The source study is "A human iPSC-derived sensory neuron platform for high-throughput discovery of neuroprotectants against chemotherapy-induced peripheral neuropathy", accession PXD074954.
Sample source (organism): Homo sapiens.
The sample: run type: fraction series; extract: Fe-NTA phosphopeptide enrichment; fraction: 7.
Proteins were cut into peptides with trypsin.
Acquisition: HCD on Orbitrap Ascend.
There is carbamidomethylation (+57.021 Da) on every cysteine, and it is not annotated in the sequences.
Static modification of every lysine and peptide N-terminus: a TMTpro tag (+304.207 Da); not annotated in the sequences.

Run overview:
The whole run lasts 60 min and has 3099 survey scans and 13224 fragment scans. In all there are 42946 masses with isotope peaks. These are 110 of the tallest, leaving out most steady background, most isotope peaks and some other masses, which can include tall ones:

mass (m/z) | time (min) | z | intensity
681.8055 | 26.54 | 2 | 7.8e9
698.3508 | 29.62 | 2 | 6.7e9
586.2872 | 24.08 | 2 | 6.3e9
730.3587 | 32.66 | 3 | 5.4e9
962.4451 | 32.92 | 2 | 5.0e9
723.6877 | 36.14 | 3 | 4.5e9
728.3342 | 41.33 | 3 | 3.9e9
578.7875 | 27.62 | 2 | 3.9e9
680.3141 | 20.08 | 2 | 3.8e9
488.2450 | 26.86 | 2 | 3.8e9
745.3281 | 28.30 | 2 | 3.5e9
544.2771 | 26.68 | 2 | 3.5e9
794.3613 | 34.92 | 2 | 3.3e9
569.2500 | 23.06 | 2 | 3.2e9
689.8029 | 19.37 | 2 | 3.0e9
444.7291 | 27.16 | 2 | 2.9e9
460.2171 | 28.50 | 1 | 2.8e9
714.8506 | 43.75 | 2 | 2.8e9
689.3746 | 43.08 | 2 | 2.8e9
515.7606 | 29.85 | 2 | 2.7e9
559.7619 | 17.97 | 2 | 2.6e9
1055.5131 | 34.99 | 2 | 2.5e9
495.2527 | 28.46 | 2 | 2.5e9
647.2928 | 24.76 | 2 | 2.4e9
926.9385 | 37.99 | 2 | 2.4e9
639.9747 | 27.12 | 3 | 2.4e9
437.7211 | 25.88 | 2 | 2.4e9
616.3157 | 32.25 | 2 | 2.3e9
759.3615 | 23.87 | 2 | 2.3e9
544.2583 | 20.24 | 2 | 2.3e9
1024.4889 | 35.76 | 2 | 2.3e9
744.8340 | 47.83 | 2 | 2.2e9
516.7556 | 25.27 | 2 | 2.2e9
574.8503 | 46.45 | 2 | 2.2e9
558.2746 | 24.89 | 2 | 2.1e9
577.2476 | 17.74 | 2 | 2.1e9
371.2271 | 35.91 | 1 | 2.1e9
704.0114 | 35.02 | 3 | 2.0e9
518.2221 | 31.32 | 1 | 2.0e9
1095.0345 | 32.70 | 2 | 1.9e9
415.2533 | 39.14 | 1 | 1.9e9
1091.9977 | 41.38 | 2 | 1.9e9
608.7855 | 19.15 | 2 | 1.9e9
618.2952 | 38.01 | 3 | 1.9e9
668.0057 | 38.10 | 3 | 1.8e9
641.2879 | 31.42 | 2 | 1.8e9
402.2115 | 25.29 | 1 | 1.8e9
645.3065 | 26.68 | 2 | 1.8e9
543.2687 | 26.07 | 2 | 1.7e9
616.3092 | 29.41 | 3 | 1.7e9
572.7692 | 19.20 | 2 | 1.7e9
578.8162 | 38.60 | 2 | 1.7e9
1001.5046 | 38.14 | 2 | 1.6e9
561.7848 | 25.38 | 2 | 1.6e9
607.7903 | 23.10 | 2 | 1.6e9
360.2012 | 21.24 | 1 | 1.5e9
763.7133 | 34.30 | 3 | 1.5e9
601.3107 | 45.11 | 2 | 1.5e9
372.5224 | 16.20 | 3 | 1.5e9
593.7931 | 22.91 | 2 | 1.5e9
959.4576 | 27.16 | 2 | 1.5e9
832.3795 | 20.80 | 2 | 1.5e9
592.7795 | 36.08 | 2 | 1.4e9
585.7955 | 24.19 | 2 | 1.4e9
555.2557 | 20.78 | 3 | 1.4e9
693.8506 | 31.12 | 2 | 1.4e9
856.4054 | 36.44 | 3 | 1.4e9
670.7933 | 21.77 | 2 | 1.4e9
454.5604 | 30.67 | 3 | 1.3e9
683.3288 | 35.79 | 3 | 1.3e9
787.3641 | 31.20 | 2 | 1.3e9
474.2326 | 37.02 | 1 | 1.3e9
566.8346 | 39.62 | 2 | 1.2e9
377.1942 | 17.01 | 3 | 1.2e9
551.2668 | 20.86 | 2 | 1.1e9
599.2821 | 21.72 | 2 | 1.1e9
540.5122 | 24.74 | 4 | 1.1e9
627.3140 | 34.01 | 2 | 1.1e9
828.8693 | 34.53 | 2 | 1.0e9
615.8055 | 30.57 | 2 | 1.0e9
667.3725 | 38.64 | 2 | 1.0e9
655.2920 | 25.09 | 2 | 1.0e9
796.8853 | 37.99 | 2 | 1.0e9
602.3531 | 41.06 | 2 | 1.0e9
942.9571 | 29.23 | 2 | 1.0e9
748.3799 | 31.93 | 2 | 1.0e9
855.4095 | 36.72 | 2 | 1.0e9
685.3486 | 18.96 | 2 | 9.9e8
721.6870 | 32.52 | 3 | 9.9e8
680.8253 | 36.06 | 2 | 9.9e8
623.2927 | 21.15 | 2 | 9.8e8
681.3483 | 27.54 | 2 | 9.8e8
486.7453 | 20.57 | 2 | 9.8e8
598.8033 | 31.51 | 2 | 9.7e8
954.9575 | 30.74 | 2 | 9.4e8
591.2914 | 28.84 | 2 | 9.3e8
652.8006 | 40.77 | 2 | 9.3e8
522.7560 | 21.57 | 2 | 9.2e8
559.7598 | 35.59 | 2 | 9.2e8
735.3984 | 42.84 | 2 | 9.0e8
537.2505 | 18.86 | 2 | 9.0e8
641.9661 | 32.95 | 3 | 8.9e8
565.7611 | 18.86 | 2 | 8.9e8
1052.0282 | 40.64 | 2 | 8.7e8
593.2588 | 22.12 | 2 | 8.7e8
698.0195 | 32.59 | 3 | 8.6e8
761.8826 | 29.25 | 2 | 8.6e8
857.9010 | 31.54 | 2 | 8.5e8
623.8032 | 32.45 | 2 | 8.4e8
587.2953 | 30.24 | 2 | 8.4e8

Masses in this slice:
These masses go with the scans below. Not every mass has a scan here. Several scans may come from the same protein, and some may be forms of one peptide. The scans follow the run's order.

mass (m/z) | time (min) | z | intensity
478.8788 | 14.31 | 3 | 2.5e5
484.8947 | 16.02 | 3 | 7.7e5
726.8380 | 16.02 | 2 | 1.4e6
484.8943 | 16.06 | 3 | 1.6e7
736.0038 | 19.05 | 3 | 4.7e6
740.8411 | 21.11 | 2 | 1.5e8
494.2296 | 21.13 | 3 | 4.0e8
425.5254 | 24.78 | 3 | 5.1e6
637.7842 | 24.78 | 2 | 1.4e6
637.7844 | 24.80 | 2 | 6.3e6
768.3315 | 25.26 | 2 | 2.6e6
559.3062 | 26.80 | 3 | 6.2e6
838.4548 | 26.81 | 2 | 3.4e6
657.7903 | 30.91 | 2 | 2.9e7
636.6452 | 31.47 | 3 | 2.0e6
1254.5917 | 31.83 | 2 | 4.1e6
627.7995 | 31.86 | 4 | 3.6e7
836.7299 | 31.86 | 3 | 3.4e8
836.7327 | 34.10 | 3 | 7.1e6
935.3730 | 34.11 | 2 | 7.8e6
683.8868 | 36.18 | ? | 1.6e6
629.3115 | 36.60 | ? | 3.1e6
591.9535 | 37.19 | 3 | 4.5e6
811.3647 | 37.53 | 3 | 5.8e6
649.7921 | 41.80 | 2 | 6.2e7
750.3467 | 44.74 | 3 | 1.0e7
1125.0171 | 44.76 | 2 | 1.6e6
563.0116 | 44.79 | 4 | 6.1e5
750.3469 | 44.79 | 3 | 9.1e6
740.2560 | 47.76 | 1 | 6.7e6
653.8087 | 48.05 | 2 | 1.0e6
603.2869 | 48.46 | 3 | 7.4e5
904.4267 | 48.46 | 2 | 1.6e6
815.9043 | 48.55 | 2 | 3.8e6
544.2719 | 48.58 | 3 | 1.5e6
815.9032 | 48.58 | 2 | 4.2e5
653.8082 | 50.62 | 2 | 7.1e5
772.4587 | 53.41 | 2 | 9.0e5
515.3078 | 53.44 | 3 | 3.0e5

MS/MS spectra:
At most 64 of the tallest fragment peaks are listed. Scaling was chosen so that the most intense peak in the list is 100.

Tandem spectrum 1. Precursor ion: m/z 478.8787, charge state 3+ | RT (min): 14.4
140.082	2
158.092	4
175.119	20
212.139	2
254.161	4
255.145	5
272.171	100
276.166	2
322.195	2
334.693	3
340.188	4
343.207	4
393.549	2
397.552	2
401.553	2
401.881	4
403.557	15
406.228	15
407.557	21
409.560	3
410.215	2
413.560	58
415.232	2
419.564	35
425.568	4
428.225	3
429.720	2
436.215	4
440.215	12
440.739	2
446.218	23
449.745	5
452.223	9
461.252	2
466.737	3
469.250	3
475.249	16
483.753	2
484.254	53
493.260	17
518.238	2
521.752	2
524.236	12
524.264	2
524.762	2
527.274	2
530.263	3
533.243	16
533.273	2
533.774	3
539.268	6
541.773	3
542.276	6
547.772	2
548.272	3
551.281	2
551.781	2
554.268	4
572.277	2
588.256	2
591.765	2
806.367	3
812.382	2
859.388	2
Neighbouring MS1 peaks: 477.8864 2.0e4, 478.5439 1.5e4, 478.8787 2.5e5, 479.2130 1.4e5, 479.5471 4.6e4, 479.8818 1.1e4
Proposed peptides:
- S[Phospho]HRGSSS[Phospho]PR: 55%
- SHRGS[Phospho]SS[Phospho]PR: 40%
From: Zinc finger Ran-binding domain-containing protein 2 (ZRANB2, O95218)
Explained peaks (top candidate): 158.092 [y1-NH3], 175.119 [y1], 254.161 [y2-H2O], 255.145 [y2-NH3], 272.171 [y2], 406.228 [b5-H3PO4++], 428.225 [y4-H3PO4], 446.218 [prec-H3PO4+++], 449.745 [b6-H3PO4++], 533.243 [b7-H3PO4++], 572.277 [y6-H3PO4]

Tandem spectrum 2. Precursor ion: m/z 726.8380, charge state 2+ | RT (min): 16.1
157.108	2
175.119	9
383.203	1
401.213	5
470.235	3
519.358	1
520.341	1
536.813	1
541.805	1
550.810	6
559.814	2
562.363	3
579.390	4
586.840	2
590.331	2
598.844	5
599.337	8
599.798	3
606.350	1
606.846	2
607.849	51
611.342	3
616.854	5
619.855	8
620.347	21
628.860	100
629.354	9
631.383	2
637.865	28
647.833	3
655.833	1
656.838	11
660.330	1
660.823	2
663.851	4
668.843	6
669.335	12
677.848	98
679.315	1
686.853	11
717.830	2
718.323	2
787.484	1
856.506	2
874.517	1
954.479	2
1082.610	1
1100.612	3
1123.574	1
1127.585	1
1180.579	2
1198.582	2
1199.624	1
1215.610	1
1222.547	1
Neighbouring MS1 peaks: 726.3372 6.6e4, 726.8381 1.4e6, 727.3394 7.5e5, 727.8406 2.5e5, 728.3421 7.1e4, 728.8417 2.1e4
Proposed peptides:
- TRS[Phospho]RS[Phospho]PER: 95%
From: Zinc finger Ran-binding domain-containing protein 2 (ZRANB2, O95218)
Explained peaks: 157.108 [y1-H2O], 175.119 [y1], 383.203 [y3-H2O], 401.213 [y3], 470.235 [y4-H3PO4], 562.363 [b2], 631.383 [b3-H3PO4], 677.848 [prec-H3PO4++], 717.830 [prec-H2O++], 718.323 [prec-NH3++], 787.484 [b4-H3PO4], 954.479 [b5-H3PO4], 1180.579 [b7-H3PO4]

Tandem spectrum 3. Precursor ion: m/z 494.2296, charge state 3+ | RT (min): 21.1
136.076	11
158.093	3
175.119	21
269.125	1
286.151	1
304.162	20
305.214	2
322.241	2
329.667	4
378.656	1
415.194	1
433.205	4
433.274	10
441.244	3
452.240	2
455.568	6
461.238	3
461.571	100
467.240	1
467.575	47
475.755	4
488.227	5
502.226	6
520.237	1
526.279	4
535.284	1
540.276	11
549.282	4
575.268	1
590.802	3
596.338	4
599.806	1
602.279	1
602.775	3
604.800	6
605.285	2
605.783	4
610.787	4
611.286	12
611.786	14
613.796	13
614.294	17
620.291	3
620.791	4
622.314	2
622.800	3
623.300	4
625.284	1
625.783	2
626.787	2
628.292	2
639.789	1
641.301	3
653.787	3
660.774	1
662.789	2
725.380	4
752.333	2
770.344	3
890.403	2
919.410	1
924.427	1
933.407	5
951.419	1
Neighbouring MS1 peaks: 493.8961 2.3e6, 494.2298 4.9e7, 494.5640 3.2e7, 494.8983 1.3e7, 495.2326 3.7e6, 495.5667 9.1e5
Proposed peptides:
- QYERS[Phospho]EER: 99%
From: Coiled-coil domain-containing protein 177 (CCDC177, Q9NQR7)
Explained peaks: 136.076 [Y immonium], 158.093 [y1-NH3], 175.119 [y1], 286.151 [y2-H2O], 304.162 [y2], 305.214 [tag ion], 329.667 [y5-H3PO4++], 378.656 [y5++], 415.194 [y3-H2O], 433.205 [y3], 433.274 [b1], 441.244 [b4++], 461.571 [prec-H3PO4+++], 475.755 [b5-H3PO4++], 488.227 [prec-H2O+++], 502.226 [y4-H3PO4], 540.276 [b6-H3PO4++], 596.338 [b2], 604.800 [b7-H3PO4++], 653.787 [b7++], 725.380 [b3]

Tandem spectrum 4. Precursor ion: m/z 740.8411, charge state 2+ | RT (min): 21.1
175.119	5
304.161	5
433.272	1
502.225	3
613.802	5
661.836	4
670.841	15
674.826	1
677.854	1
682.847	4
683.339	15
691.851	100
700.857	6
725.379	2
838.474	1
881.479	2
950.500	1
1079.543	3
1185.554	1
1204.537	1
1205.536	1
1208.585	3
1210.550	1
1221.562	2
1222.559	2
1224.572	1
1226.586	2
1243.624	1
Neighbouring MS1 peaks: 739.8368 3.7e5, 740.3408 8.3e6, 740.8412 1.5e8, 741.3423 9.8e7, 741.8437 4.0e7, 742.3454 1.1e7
The same neutral mass as scan 3, at another charge and at about the same time. Recurring here: scan 3's b1, b3, y1 and y2.
Proposed peptides:
- QYERS[Phospho]EER: 99%
From: Coiled-coil domain-containing protein 177 (CCDC177, Q9NQR7)
Explained peaks: 175.119 [y1], 304.161 [y2], 433.272 [b1], 502.225 [y4-H3PO4], 691.851 [prec-H3PO4++], 725.379 [b3], 881.479 [b4], 950.500 [b5-H3PO4], 1079.543 [b6-H3PO4], 1208.585 [b7-H3PO4]

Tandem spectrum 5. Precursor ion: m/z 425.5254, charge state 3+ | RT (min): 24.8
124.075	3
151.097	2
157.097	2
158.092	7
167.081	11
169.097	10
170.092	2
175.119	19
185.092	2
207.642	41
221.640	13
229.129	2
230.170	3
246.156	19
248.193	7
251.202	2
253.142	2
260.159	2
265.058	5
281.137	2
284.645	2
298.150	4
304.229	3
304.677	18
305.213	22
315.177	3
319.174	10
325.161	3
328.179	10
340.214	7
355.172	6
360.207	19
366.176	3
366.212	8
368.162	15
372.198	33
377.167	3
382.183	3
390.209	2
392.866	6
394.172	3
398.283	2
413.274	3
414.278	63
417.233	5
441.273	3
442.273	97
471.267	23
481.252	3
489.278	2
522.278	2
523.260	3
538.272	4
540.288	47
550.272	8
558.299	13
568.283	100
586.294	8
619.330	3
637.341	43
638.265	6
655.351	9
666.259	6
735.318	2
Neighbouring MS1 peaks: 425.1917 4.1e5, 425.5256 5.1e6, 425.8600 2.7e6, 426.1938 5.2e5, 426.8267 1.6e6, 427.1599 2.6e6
Proposed peptides:
- HPS[Phospho]VGS[Phospho]AR: 99%
From: Fibroblast growth factor receptor substrate 2 (FRS2, Q8WU20)
Explained peaks: 157.097 [int VG], 158.092 [y1-NH3], 175.119 [y1], 221.640 [b1++], 229.129 [y2-NH3], 246.156 [y2], 265.058 [int PS[Phospho]], 304.677 [b3-H3PO4++], 305.213 [tag ion], 315.177 [y3-H3PO4], 368.162 [y7-H3PO4++], 372.198 [y4-H3PO4], 392.866 [prec-H3PO4+++], 414.278 [a1], 442.273 [b1], 471.267 [y5-H3PO4], 638.265 [y6-H3PO4], 735.318 [y7-H3PO4]

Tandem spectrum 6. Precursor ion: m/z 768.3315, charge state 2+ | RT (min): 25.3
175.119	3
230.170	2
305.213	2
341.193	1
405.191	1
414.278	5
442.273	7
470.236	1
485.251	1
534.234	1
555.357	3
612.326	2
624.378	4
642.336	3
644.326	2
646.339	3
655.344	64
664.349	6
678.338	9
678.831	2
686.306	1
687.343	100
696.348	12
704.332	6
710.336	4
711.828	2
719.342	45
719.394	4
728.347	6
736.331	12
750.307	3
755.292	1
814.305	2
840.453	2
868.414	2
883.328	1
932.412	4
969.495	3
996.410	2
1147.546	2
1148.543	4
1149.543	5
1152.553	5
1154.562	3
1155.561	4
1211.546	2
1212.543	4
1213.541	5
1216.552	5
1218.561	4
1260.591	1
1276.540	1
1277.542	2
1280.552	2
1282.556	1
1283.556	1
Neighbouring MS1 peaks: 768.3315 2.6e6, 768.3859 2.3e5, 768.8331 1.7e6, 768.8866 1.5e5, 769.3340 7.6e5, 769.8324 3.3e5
Proposed peptides:
- HLS[Phospho]SEEM[Oxidation]M[Oxidation]R: 98%
From: Transcription elongation factor A protein-like 3 (TCEAL3, Q969E4) (or a close relative)
Explained peaks: 175.119 [y1], 305.213 [tag ion], 405.191 [y3-CH4SO], 414.278 [a1], 442.273 [b1], 485.251 [b6-H3PO4++], 534.234 [b6++], 555.357 [b2], 624.378 [b3-H3PO4], 719.342 [prec-H3PO4++], 736.331 [prec-CH4SO++], 750.307 [y6-CH4SO], 814.305 [y6], 840.453 [b5-H3PO4], 883.328 [y7-H3PO4], 969.495 [b6-H3PO4], 996.410 [y8-H3PO4]

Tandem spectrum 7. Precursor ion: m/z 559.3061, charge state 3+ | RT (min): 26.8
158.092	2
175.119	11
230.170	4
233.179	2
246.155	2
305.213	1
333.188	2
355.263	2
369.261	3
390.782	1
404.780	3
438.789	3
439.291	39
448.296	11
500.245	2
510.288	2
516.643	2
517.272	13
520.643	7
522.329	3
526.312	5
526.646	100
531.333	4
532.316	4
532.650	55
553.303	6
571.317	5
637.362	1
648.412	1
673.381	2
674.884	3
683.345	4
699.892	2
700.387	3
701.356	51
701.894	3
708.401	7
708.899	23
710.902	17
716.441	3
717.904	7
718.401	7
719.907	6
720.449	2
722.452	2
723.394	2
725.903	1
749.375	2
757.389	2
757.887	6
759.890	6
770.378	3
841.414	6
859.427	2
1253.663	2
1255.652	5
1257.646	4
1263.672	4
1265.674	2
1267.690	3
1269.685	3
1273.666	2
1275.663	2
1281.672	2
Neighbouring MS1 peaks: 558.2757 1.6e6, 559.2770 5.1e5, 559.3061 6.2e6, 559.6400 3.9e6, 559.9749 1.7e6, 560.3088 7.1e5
Proposed peptides:
- KAS[Phospho]PSPSSAR: 99%
From: Coiled-coil domain-containing protein 177 (CCDC177, Q9NQR7)
Explained peaks: 158.092 [y1-NH3], 175.119 [y1], 246.155 [y2], 305.213 [tag ion], 333.188 [y3], 369.261 [b1++], 404.780 [b2++], 439.291 [b3-H3PO4++], 500.245 [y5-NH3], 517.272 [y5], 526.646 [prec-H3PO4+++], 531.333 [b5-H3PO4++], 553.303 [prec-H2O+++], 571.317 [b5-H2O++], 683.345 [y7-H2O], 701.356 [y7], 770.378 [y8-H3PO4], 841.414 [y9-H3PO4]

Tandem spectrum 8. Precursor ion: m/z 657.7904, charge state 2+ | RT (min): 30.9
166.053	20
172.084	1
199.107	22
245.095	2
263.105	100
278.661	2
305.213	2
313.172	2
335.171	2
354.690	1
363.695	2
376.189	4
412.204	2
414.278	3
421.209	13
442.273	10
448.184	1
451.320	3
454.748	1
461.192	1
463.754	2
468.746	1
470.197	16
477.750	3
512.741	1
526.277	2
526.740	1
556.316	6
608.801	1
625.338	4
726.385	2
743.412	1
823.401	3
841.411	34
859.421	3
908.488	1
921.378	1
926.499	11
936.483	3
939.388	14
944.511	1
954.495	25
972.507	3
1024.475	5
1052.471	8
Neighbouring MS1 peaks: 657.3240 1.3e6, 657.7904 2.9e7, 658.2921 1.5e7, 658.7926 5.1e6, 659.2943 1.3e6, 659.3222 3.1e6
Proposed peptides:
- HNS[Phospho]TDLPM[Oxidation]: 98%
From: Fibroblast growth factor receptor substrate 2 (FRS2, Q8WU20)
Explained peaks: 166.053 [y1], 199.107 [y2-CH4SO], 245.095 [y2-H2O], 263.105 [y2], 305.213 [tag ion], 363.695 [b4-H3PO4++], 376.189 [y3], 414.278 [a1], 421.209 [b5-H3PO4++], 442.273 [b1], 461.192 [b5-H2O++], 470.197 [b5++], 477.750 [b6-H3PO4++], 526.277 [b7-H3PO4++], 526.740 [b6++], 556.316 [b2], 608.801 [prec-H3PO4++], 625.338 [b3-H3PO4], 726.385 [b4-H3PO4], 841.411 [b5-H3PO4], 921.378 [b5-H2O], 939.388 [b5], 954.495 [b6-H3PO4], 1024.475 [a6], 1052.471 [b6]

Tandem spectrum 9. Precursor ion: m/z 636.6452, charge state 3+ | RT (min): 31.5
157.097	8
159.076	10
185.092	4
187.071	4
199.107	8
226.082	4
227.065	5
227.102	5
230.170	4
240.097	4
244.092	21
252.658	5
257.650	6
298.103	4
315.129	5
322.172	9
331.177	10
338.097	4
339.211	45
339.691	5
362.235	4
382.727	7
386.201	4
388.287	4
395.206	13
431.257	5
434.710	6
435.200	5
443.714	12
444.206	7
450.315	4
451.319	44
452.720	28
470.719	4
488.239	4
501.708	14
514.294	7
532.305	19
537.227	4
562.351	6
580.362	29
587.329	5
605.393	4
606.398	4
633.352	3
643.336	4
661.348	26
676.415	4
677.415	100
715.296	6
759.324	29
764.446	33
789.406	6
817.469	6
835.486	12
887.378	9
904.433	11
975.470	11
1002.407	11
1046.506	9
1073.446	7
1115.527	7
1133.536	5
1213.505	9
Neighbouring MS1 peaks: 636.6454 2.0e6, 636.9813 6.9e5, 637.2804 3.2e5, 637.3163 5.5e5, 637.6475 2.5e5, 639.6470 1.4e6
Proposed peptides:
- GS[Phospho]TEQDAASPEK: 85%
- GST[Phospho]EQDAASPEK: 10%
From: Amyloid beta precursor like protein 1 (APLP1, P51693)
Explained peaks (top candidate): 157.097 [int SP-CO], 159.076 [int AS], 185.092 [int SP], 187.071 [int DA], 199.107 [int PE-CO], 227.102 [int PE], 244.092 [int QD], 315.129 [int QDA], 339.211 [y3++], 362.235 [b1], 382.727 [y4++], 431.257 [b2-H3PO4], 451.319 [y1], 532.305 [b3-H3PO4], 562.351 [y2-H2O], 580.362 [y2], 661.348 [b4-H3PO4], 677.415 [y3], 759.324 [b4], 764.446 [y4], 789.406 [b5-H3PO4], 817.469 [y5-H2O], 835.486 [y5], 887.378 [b5], 904.433 [b6-H3PO4], 975.470 [b7-H3PO4], 1002.407 [b6], 1046.506 [b8-H3PO4], 1073.446 [b7], 1133.536 [b9-H3PO4], 1213.505 [b9-H2O]

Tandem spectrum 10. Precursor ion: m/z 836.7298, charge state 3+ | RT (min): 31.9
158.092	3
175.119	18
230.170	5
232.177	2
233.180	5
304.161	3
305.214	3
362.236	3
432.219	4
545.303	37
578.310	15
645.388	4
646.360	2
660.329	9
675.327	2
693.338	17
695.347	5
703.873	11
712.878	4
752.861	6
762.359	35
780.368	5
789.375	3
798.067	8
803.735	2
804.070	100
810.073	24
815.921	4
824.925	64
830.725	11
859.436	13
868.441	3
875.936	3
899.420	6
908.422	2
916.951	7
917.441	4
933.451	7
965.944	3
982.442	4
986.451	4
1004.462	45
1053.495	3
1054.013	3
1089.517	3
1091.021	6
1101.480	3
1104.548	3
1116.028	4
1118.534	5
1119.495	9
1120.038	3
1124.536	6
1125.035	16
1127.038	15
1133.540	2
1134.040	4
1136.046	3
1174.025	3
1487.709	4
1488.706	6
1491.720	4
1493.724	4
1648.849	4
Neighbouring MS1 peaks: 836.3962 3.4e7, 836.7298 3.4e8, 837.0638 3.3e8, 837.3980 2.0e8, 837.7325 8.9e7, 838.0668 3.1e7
Proposed peptides:
- GTDDS[Phospho]PKDSQEDLQER: 99%
From: Transcription elongation factor A protein-like 3 (TCEAL3, Q969E4) (or a close relative)
Explained peaks: 158.092 [y1-NH3], 175.119 [y1], 304.161 [y2], 305.214 [tag ion], 362.236 [b1], 432.219 [y3], 545.303 [y4], 578.310 [b3], 645.388 [int PKD], 646.360 [b7-H3PO4++], 660.329 [y5], 675.327 [b4-H2O], 693.338 [b4], 695.347 [b7++], 703.873 [b8-H3PO4++], 752.861 [b8++], 762.359 [b5-H3PO4], 789.375 [y6], 804.070 [prec-H3PO4+++], 815.921 [y11-H2O++], 824.925 [y11++], 830.725 [prec-H2O+++], 859.436 [y12-H3PO4++], 875.936 [b11-H3PO4++], 899.420 [y7-H2O], 908.422 [y12++], 916.951 [y13-H3PO4++], 933.451 [b12-H3PO4++], 965.944 [y13++], 982.442 [b12++], 986.451 [y8-H2O], 1004.462 [y8], 1101.480 [y9-H2O], 1119.495 [y9], 1648.849 [y11]

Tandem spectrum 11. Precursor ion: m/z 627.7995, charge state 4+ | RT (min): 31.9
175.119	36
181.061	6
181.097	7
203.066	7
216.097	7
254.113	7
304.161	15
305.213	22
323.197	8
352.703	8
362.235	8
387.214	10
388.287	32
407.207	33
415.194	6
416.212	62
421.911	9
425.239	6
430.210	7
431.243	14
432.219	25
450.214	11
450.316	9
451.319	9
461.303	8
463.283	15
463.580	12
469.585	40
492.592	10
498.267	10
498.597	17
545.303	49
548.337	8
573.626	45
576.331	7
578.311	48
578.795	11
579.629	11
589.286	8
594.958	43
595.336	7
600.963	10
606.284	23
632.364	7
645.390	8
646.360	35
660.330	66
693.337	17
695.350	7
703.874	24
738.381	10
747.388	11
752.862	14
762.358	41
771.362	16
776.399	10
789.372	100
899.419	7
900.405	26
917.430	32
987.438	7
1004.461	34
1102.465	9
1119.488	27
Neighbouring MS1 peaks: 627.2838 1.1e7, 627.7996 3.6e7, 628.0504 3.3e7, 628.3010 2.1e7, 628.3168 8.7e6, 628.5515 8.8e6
The same neutral mass as scan 10, in a different charge state and at about the same time. Recurring here: that scan's y1, y2, y3, y4, y5, y6, y8 and y9.
Proposed peptides:
- GTDDS[Phospho]PKDSQEDLQER: 99%
From: Transcription elongation factor A protein-like 3 (TCEAL3, Q969E4) (or a close relative)
Explained peaks: 175.119 [y1], 203.066 [int DS], 216.097 [int SQ], 304.161 [y2], 305.213 [tag ion], 362.235 [b1], 415.194 [y3-NH3], 432.219 [y3], 450.214 [y7-H2O++], 463.283 [b2], 545.303 [y4], 548.337 [int KD], 578.311 [b3], 645.390 [int PKD], 646.360 [b7-H3PO4++], 660.330 [y5], 693.337 [b4], 695.350 [b7++], 703.874 [b8-H3PO4++], 747.388 [b9-H3PO4++], 752.862 [b8++], 762.358 [b5-H3PO4], 771.362 [y6-H2O], 776.399 [y10++], 789.372 [y6], 899.419 [y7-H2O], 900.405 [y7-NH3], 917.430 [y7], 987.438 [y8-NH3], 1004.461 [y8], 1102.465 [y9-NH3], 1119.488 [y9]

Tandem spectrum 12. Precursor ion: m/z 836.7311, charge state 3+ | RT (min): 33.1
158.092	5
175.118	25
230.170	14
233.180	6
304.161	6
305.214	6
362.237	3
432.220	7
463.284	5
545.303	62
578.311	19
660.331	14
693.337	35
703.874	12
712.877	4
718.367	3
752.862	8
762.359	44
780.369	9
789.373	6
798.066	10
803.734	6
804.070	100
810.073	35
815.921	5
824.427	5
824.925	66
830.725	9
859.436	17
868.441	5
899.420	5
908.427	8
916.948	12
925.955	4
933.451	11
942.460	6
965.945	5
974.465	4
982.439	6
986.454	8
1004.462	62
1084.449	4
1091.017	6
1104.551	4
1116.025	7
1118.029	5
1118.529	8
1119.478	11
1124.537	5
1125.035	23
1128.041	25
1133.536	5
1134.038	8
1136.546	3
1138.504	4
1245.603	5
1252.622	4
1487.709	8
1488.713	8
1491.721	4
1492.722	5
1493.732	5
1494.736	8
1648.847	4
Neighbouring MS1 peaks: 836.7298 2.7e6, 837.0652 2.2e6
The same neutral mass as scan 11, in a different charge state. Shared peaks include that scan's b8++, y1, y2, y3, y4, y5, y6 and y8.
Proposed peptides:
- GTDDS[Phospho]PKDSQEDLQER: 99%
From: Transcription elongation factor A protein-like 3 (TCEAL3, Q969E4) (or a close relative)
Explained peaks: 158.092 [y1-NH3], 175.118 [y1], 304.161 [y2], 305.214 [tag ion], 362.237 [b1], 432.220 [y3], 463.284 [b2], 545.303 [y4], 578.311 [b3], 660.331 [y5], 693.337 [b4], 703.874 [b8-H3PO4++], 752.862 [b8++], 762.359 [b5-H3PO4], 789.373 [y6], 804.070 [prec-H3PO4+++], 815.921 [y11-H2O++], 824.925 [y11++], 830.725 [prec-H2O+++], 859.436 [y12-H3PO4++], 899.420 [y7-H2O], 908.427 [y12++], 916.948 [y13-H3PO4++], 933.451 [b12-H3PO4++], 965.945 [y13++], 974.465 [y14-H3PO4++], 982.439 [b12++], 986.454 [y8-H2O], 1004.462 [y8], 1648.847 [y11]

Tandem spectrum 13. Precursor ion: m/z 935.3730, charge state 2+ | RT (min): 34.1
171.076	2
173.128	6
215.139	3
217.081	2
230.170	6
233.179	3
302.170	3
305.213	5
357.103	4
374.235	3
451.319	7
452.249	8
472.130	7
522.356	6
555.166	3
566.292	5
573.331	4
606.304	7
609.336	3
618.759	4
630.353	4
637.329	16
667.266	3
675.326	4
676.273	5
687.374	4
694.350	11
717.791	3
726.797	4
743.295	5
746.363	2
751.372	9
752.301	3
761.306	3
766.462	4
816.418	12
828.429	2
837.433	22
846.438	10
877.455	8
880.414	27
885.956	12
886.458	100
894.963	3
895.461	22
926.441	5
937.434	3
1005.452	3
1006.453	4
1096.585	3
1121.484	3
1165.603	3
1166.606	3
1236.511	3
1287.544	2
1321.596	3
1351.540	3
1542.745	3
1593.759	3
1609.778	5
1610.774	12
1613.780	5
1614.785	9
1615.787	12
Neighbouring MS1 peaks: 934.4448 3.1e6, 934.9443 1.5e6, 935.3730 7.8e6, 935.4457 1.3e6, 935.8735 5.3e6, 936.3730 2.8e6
Proposed peptides:
- M[Oxidation]GGAGGEGS[Phospho]DDDTSLT: 99%
From: START domain-containing protein 10 (STARD10, Q9Y365)
Explained peaks: 215.139 [y2-H2O], 302.170 [y3-H2O], 305.213 [tag ion], 452.249 [b1], 566.292 [b3], 573.331 [b4-CH4SO], 609.336 [a4], 630.353 [b5-CH4SO], 637.329 [b4], 687.374 [b6-CH4SO], 694.350 [b5], 751.372 [b6], 816.418 [b7-CH4SO], 880.414 [b7], 937.434 [b8], 1006.453 [b9-H3PO4], 1121.484 [b10-H3PO4], 1236.511 [b11-H3PO4], 1351.540 [b12-H3PO4]

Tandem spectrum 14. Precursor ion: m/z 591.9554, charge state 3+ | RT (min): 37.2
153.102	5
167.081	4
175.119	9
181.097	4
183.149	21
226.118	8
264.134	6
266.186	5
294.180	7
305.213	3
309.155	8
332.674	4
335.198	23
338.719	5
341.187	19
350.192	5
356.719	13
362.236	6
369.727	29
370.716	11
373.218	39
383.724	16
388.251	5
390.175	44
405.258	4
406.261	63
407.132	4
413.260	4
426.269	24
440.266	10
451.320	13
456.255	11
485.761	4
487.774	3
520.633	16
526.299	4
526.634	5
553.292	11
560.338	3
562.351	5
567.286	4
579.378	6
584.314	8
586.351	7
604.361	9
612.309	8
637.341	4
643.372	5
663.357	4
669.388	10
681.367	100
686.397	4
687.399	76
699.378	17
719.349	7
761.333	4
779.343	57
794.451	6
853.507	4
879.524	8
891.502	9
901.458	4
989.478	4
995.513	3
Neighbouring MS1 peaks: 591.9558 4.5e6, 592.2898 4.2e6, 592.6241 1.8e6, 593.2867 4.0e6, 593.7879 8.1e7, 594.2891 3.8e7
Proposed peptides:
- TPTT[Phospho]PLPQT[Phospho]PTR: 98%
From: Fibroblast growth factor receptor substrate 2 (FRS2, Q8WU20)
Explained peaks: 175.119 [y1], 226.118 [int PQ], 305.213 [tag ion], 341.187 [y6-H3PO4++], 373.218 [y3], 390.175 [y6++], 406.261 [b1], 407.132 [int PQT[Phospho]], 456.255 [y4-H3PO4], 584.314 [y5-H3PO4], 586.351 [b3-H2O], 604.361 [b3], 681.367 [y6-H3PO4], 687.399 [b4-H3PO4], 761.333 [y6-H2O], 779.343 [y6], 794.451 [y7-H3PO4], 891.502 [y8-H3PO4], 989.478 [y8], 995.513 [b6]

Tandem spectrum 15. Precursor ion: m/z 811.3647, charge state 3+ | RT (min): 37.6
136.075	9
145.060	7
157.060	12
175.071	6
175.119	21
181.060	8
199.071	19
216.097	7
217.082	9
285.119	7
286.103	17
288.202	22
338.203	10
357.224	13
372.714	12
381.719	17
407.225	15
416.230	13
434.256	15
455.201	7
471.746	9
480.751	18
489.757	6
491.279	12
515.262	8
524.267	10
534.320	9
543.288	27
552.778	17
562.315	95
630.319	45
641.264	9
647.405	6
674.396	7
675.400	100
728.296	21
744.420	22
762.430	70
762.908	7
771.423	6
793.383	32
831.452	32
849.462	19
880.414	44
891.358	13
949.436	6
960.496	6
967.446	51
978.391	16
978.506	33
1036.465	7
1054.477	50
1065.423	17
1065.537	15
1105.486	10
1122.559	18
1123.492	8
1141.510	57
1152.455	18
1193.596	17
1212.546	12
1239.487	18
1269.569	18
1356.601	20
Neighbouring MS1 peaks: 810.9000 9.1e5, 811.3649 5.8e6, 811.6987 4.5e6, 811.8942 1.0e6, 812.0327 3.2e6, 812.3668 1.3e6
Proposed peptides:
- EGALSSESGASSSSYSGES[Phospho]LR: 99%
From: Coiled-coil domain-containing protein 177 (CCDC177, Q9NQR7)
Explained peaks: 136.075 [Y immonium], 145.060 [int SG], 157.060 [int SS-H2O], 175.071 [int SS], 175.119 [y1], 199.071 [int SE-H2O], 216.097 [int SGA], 217.082 [int SE], 288.202 [y2], 357.224 [y3-H3PO4], 434.256 [b1], 455.201 [y3], 491.279 [b2], 534.320 [a3], 543.288 [y5-H3PO4], 562.315 [b3], 630.319 [y6-H3PO4], 641.264 [y5], 647.405 [a4], 675.400 [b4], 728.296 [y6], 744.420 [b5-H2O], 762.430 [b5], 793.383 [y7-H3PO4], 831.452 [b6-H2O], 849.462 [b6], 880.414 [y8-H3PO4], 891.358 [y7], 960.496 [b7-H2O], 967.446 [y9-H3PO4], 978.391 [y8], 978.506 [b7], 1054.477 [y10-H3PO4], 1065.423 [y9], 1065.537 [b8], 1122.559 [b9], 1141.510 [y11-H3PO4], 1152.455 [y10], 1193.596 [b10], 1212.546 [y12-H3PO4], 1239.487 [y11], 1269.569 [y13-H3PO4], 1356.601 [y14-H3PO4]

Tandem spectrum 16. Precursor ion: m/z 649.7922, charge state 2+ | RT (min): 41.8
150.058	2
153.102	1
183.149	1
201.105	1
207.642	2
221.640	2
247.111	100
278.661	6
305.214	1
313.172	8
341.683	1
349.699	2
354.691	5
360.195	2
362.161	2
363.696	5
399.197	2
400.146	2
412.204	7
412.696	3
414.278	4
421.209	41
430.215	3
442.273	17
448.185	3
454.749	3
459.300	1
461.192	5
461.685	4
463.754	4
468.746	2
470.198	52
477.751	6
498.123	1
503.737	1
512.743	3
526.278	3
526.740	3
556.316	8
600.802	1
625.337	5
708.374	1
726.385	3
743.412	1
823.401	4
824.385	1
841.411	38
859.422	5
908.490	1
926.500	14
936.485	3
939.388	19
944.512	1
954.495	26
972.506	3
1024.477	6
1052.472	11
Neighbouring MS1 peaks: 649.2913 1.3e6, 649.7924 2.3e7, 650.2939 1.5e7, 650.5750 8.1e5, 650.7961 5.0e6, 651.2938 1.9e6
Relative to scan 8, this peptide measures about 16.00 Da lighter. Shared peaks include scan 8's b1, b2, b5, b5++, b6 and b6++. Shifted by that mass: scan 8's y1 to 150.058, y2 to 247.111, y3 to 360.195.
Proposed peptides:
- HNS[Phospho]TDLPM: 98%
From: Fibroblast growth factor receptor substrate 2 (FRS2, Q8WU20)
Explained peaks: 150.058 [y1], 247.111 [y2], 305.214 [tag ion], 360.195 [y3], 363.696 [b4-H3PO4++], 414.278 [a1], 421.209 [b5-H3PO4++], 442.273 [b1], 461.192 [b5-H2O++], 461.685 [b5-NH3++], 470.198 [b5++], 477.751 [b6-H3PO4++], 498.123 [int NS[Phospho]TD], 526.278 [b7-H3PO4++], 526.740 [b6++], 556.316 [b2], 600.802 [prec-H3PO4++], 625.337 [b3-H3PO4], 726.385 [b4-H3PO4], 841.411 [b5-H3PO4], 939.388 [b5], 954.495 [b6-H3PO4], 1024.477 [a6], 1052.472 [b6]

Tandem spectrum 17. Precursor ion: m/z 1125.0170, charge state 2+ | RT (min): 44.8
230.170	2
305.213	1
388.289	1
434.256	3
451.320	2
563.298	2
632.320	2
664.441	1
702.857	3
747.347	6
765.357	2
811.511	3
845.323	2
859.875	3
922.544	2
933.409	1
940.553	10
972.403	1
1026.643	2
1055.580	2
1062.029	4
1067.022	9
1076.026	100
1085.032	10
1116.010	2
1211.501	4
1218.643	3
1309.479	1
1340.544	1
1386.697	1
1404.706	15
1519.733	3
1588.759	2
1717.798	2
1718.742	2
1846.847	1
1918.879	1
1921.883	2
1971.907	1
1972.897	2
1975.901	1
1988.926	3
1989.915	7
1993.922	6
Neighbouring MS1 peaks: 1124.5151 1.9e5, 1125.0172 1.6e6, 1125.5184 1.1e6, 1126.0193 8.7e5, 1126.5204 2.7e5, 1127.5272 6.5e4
Proposed peptides:
- EES[Phospho]DGEYDEFGRK: 99%
From: Zinc finger Ran-binding domain-containing protein 2 (ZRANB2, O95218)
Explained peaks: 305.213 [tag ion], 434.256 [b1], 451.320 [y1], 563.298 [b2], 632.320 [b3-H3PO4], 664.441 [y3], 702.857 [y9++], 747.347 [b4-H3PO4], 811.511 [y4], 845.323 [b4], 922.544 [y5-H2O], 933.409 [b6-H3PO4], 940.553 [y5], 1055.580 [y6], 1076.026 [prec-H3PO4++], 1116.010 [prec-H2O++], 1211.501 [b8-H3PO4], 1218.643 [y7], 1309.479 [b8], 1340.544 [b9-H3PO4], 1386.697 [y9-H2O], 1404.706 [y9], 1519.733 [y10], 1588.759 [y11-H3PO4], 1717.798 [y12-H3PO4]

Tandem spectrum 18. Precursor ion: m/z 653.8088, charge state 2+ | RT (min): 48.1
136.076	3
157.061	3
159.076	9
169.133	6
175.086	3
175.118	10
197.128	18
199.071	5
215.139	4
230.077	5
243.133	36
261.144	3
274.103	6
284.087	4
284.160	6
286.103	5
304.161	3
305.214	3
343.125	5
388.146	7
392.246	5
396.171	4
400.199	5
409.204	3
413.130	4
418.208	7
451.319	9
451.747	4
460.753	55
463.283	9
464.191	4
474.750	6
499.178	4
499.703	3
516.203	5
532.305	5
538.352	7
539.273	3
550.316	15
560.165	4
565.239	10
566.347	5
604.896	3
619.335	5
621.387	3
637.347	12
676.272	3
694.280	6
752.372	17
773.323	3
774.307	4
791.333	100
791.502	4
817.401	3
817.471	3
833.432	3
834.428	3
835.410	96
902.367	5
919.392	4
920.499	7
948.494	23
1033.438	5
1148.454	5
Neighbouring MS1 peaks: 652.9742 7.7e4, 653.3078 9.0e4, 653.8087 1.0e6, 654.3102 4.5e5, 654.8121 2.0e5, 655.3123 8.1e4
Proposed peptides:
- SASSDT[Phospho]IEL: 99%
From: Proline-rich transmembrane protein 3 (PRRT3, Q5FWE3)
Explained peaks: 243.133 [y2-H2O], 261.144 [y2], 305.214 [tag ion], 392.246 [b1], 463.283 [b2], 532.305 [b3-H2O], 550.316 [b3], 619.335 [b4-H2O], 637.347 [b4], 752.372 [b5], 817.401 [y8-H3PO4], 835.410 [b6-H3PO4], 948.494 [b7-H3PO4]

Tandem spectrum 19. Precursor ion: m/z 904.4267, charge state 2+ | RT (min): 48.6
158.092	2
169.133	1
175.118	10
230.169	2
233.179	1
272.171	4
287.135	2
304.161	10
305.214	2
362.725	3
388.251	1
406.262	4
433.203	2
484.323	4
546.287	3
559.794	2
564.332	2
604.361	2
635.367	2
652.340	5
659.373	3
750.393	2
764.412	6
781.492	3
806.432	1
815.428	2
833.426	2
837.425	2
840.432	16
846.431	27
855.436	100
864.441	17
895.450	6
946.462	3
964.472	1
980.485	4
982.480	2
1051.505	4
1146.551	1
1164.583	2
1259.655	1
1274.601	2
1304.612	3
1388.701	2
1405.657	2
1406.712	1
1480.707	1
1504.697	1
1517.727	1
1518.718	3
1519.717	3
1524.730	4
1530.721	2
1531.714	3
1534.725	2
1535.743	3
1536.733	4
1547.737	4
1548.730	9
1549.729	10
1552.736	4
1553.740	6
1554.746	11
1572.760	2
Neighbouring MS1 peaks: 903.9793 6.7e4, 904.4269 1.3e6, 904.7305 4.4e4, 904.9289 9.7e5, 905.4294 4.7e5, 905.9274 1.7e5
Proposed peptides:
- TGTAEMSS[Phospho]ILEER: 90%
- TGTAEMS[Phospho]SILEER: 5%
From: ATP synthase F(1) complex subunit alpha, mitochondrial (ATP5F1A, P25705)
Explained peaks (top candidate): 158.092 [y1-NH3], 175.118 [y1], 287.135 [y2-NH3], 304.161 [y2], 305.214 [tag ion], 406.262 [b1], 433.203 [y3], 546.287 [y4], 564.332 [b3], 635.367 [b4], 659.373 [y5], 764.412 [b5], 815.428 [y7-H3PO4], 855.436 [prec-H3PO4++], 895.450 [b6], 946.462 [y8-H3PO4], 964.472 [b7-H2O], 982.480 [b7], 1051.505 [b8-H3PO4], 1146.551 [y10-H3PO4], 1164.583 [b9-H3PO4], 1304.612 [y12-H3PO4], 1406.712 [b11-H3PO4], 1504.697 [b11], 1535.743 [b12-H3PO4], 1536.733 [b12-H3PO4 iso1]

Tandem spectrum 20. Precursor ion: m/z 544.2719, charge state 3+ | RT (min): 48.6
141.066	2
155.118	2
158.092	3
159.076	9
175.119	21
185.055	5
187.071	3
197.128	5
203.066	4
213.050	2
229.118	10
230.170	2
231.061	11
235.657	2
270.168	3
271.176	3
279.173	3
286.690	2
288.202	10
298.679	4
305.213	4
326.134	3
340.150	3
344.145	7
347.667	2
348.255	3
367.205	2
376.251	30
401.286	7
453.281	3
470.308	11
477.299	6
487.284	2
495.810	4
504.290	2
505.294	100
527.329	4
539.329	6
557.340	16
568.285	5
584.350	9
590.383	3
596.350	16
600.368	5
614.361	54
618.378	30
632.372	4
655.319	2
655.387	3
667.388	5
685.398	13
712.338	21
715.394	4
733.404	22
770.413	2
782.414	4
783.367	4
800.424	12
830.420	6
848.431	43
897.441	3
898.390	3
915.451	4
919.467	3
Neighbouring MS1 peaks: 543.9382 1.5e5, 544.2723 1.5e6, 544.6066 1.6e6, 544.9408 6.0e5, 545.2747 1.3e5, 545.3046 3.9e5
Proposed peptides:
- AELDDAGSS[Phospho]LLR: 99%
From: Proline-rich transmembrane protein 3 (PRRT3, Q5FWE3)
Explained peaks: 158.092 [y1-NH3], 159.076 [int DA-CO], 175.119 [y1], 187.071 [int DA], 203.066 [int DD-CO], 229.118 [int LD], 231.061 [int DD], 235.657 [y4-H3PO4++], 271.176 [y2-NH3], 279.173 [y5-H3PO4++], 288.202 [y2], 305.213 [tag ion], 344.145 [int LDD], 347.667 [y6-H2O++], 348.255 [a1], 376.251 [b1], 401.286 [y3], 470.308 [y4-H3PO4], 477.299 [a2], 487.284 [b2-H2O], 505.294 [b2], 557.340 [y5-H3PO4], 568.285 [y4], 590.383 [a3], 600.368 [b3-H2O], 614.361 [y6-H3PO4], 618.378 [b3], 655.319 [y5], 685.398 [y7-H3PO4], 712.338 [y6], 715.394 [b4-H2O], 733.404 [b4], 800.424 [y8-H3PO4], 830.420 [b5-H2O], 848.431 [b5], 915.451 [y9-H3PO4], 919.467 [b6]

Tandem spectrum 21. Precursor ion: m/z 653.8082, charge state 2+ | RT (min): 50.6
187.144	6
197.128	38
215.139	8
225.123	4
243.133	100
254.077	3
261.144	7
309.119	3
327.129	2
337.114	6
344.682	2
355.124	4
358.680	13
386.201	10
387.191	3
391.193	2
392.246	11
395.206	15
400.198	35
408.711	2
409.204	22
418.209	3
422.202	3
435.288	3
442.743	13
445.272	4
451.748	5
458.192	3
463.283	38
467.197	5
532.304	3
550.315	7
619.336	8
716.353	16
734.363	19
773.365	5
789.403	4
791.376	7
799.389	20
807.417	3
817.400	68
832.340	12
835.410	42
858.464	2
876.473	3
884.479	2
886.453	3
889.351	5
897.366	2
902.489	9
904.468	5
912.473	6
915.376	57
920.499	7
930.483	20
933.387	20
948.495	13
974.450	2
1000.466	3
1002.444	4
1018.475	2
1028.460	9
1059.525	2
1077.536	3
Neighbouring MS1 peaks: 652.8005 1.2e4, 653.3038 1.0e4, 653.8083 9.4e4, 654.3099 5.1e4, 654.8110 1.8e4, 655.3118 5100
The same precursor as scan 18, but 2 min later. A modification may sit on another residue here, which would move the fragments between the two sites. Shared peaks include scan 18's b1, b2, b3 and y2.
Proposed peptides:
- SASS[Phospho]DTIEL: 98%
From: Proline-rich transmembrane protein 3 (PRRT3, Q5FWE3)
Explained peaks: 187.144 [int TI-CO], 197.128 [int TI-H2O], 215.139 [int TI], 243.133 [y2-H2O], 261.144 [y2], 392.246 [b1], 435.288 [a2], 445.272 [b2-H2O], 463.283 [b2], 532.304 [b3-H2O], 550.315 [b3], 619.336 [b4-H3PO4], 734.363 [b5-H3PO4], 817.400 [y8-H3PO4], 832.340 [b5], 835.410 [b6-H3PO4], 897.366 [y8-H2O], 915.376 [y8], 933.387 [b6], 948.495 [b7-H3PO4], 1028.460 [b7-H2O], 1077.536 [b8-H3PO4]

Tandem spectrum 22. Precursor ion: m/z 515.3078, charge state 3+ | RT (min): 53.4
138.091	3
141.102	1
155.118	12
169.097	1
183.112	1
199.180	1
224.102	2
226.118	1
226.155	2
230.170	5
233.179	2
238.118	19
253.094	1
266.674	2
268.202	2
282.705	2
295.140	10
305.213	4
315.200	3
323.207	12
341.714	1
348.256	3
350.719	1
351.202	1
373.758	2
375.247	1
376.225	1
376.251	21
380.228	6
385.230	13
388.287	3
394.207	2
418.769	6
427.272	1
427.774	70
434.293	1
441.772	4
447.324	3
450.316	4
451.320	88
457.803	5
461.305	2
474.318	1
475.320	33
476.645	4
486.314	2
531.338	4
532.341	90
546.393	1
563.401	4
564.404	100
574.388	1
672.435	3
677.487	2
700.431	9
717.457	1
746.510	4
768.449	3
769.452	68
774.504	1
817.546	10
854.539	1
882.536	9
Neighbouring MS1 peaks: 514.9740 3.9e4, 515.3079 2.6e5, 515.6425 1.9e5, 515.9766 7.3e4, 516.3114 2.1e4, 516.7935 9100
Proposed peptides:
- AVGPAS[Phospho]ILK: 99%
From: Zinc finger Ran-binding domain-containing protein 2 (ZRANB2, O95218)
Explained peaks: 141.102 [int PA-CO], 169.097 [int PA], 226.118 [int GPA], 282.705 [y2++], 305.213 [tag ion], 348.256 [a1], 373.758 [y4-H3PO4++], 376.251 [b1], 434.293 [y1-NH3], 447.324 [a2], 451.320 [y1], 457.803 [y6-H3PO4++], 475.320 [b2], 486.314 [y7-H3PO4++], 532.341 [b3], 546.393 [y2-H2O], 564.404 [y2], 672.435 [a5], 677.487 [y3], 700.431 [b5], 746.510 [y4-H3PO4], 769.452 [b6-H3PO4], 817.546 [y5-H3PO4], 882.536 [b7-H3PO4]

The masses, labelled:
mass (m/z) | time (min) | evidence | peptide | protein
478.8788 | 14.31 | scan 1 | S[Phospho]HRGSSS[Phospho]PR (site uncertain) | ZRANB2
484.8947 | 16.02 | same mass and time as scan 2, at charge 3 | TRS[Phospho]RS[Phospho]PER | ZRANB2
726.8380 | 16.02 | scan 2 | TRS[Phospho]RS[Phospho]PER | ZRANB2
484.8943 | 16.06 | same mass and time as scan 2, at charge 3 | TRS[Phospho]RS[Phospho]PER | ZRANB2
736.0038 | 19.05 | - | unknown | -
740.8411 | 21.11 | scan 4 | QYERS[Phospho]EER | CCDC177
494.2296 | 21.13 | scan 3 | QYERS[Phospho]EER | CCDC177
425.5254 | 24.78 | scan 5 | HPS[Phospho]VGS[Phospho]AR | FRS2
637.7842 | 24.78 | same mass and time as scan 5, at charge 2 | HPS[Phospho]VGS[Phospho]AR | FRS2
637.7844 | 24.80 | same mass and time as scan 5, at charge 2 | HPS[Phospho]VGS[Phospho]AR | FRS2
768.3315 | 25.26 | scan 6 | HLS[Phospho]SEEM[Oxidation]M[Oxidation]R | TCEAL3 (or a close relative)
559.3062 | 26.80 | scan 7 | KAS[Phospho]PSPSSAR | CCDC177
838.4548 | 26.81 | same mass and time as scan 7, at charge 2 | KAS[Phospho]PSPSSAR | CCDC177
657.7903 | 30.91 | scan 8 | HNS[Phospho]TDLPM[Oxidation] | FRS2
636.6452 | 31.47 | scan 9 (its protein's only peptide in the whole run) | GS[Phospho]TEQDAASPEK (site uncertain) | APLP1 (rests on one peptide)
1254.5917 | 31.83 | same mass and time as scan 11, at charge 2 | GTDDS[Phospho]PKDSQEDLQER | TCEAL3 (or a close relative)
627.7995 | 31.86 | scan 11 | GTDDS[Phospho]PKDSQEDLQER | TCEAL3 (or a close relative)
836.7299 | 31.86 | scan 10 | GTDDS[Phospho]PKDSQEDLQER | TCEAL3 (or a close relative)
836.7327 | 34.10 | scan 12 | GTDDS[Phospho]PKDSQEDLQER | TCEAL3 (or a close relative)
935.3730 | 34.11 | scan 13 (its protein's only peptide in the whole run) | M[Oxidation]GGAGGEGS[Phospho]DDDTSLT | STARD10 (rests on one peptide)
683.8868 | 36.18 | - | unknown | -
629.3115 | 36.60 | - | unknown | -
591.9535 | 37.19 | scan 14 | TPTT[Phospho]PLPQT[Phospho]PTR | FRS2
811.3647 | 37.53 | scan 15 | EGALSSESGASSSSYSGES[Phospho]LR | CCDC177
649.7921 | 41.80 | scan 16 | HNS[Phospho]TDLPM | FRS2
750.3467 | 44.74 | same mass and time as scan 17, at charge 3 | EES[Phospho]DGEYDEFGRK | ZRANB2
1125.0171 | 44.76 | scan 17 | EES[Phospho]DGEYDEFGRK | ZRANB2
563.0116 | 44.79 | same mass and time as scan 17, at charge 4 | EES[Phospho]DGEYDEFGRK | ZRANB2
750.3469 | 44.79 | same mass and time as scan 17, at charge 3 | EES[Phospho]DGEYDEFGRK | ZRANB2
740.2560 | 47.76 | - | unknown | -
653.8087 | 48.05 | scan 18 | SASSDT[Phospho]IEL | PRRT3
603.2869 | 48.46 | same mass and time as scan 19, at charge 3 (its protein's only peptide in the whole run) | TGTAEMSS[Phospho]ILEER (site uncertain) | ATP5F1A (rests on one peptide)
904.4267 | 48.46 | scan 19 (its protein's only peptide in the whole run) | TGTAEMSS[Phospho]ILEER (site uncertain) | ATP5F1A (rests on one peptide)
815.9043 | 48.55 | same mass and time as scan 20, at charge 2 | AELDDAGSS[Phospho]LLR | PRRT3
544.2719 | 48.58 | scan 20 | AELDDAGSS[Phospho]LLR | PRRT3
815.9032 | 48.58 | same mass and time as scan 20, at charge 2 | AELDDAGSS[Phospho]LLR | PRRT3
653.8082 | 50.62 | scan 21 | SASS[Phospho]DTIEL | PRRT3
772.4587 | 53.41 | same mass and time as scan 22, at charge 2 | AVGPAS[Phospho]ILK | ZRANB2
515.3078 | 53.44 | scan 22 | AVGPAS[Phospho]ILK | ZRANB2

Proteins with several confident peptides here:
- Scans 1, 2, 17 and 22: 4 peptides of Zinc finger Ran-binding domain-containing protein 2 (ZRANB2, O95218). These scans cover residues 118-130, 138-146, 262-270 and 303-310 of its 330 residues.
- Scans 3, 4, 7 and 15: 3 peptides of Coiled-coil domain-containing protein 177 (CCDC177, Q9NQR7). These scans cover residues 207-216, 241-261 and 420-427 of its 707 residues.
- Scans 5, 8, 14 and 16: 3 peptides of Fibroblast growth factor receptor substrate 2 (FRS2, Q8WU20). These scans cover residues 167-174, 455-466 and 501-508 of its 508 residues.
- Scans 6, 10, 11 and 12: 2 peptides of Transcription elongation factor A protein-like 3 (TCEAL3, Q969E4). These scans cover residues 117-141 of its 200 residues. Each could also come from a close relative.
- Scans 18, 20 and 21: 2 peptides of Proline-rich transmembrane protein 3 (PRRT3, Q5FWE3). These scans cover residues 858-869 and 973-981 of its 981 residues.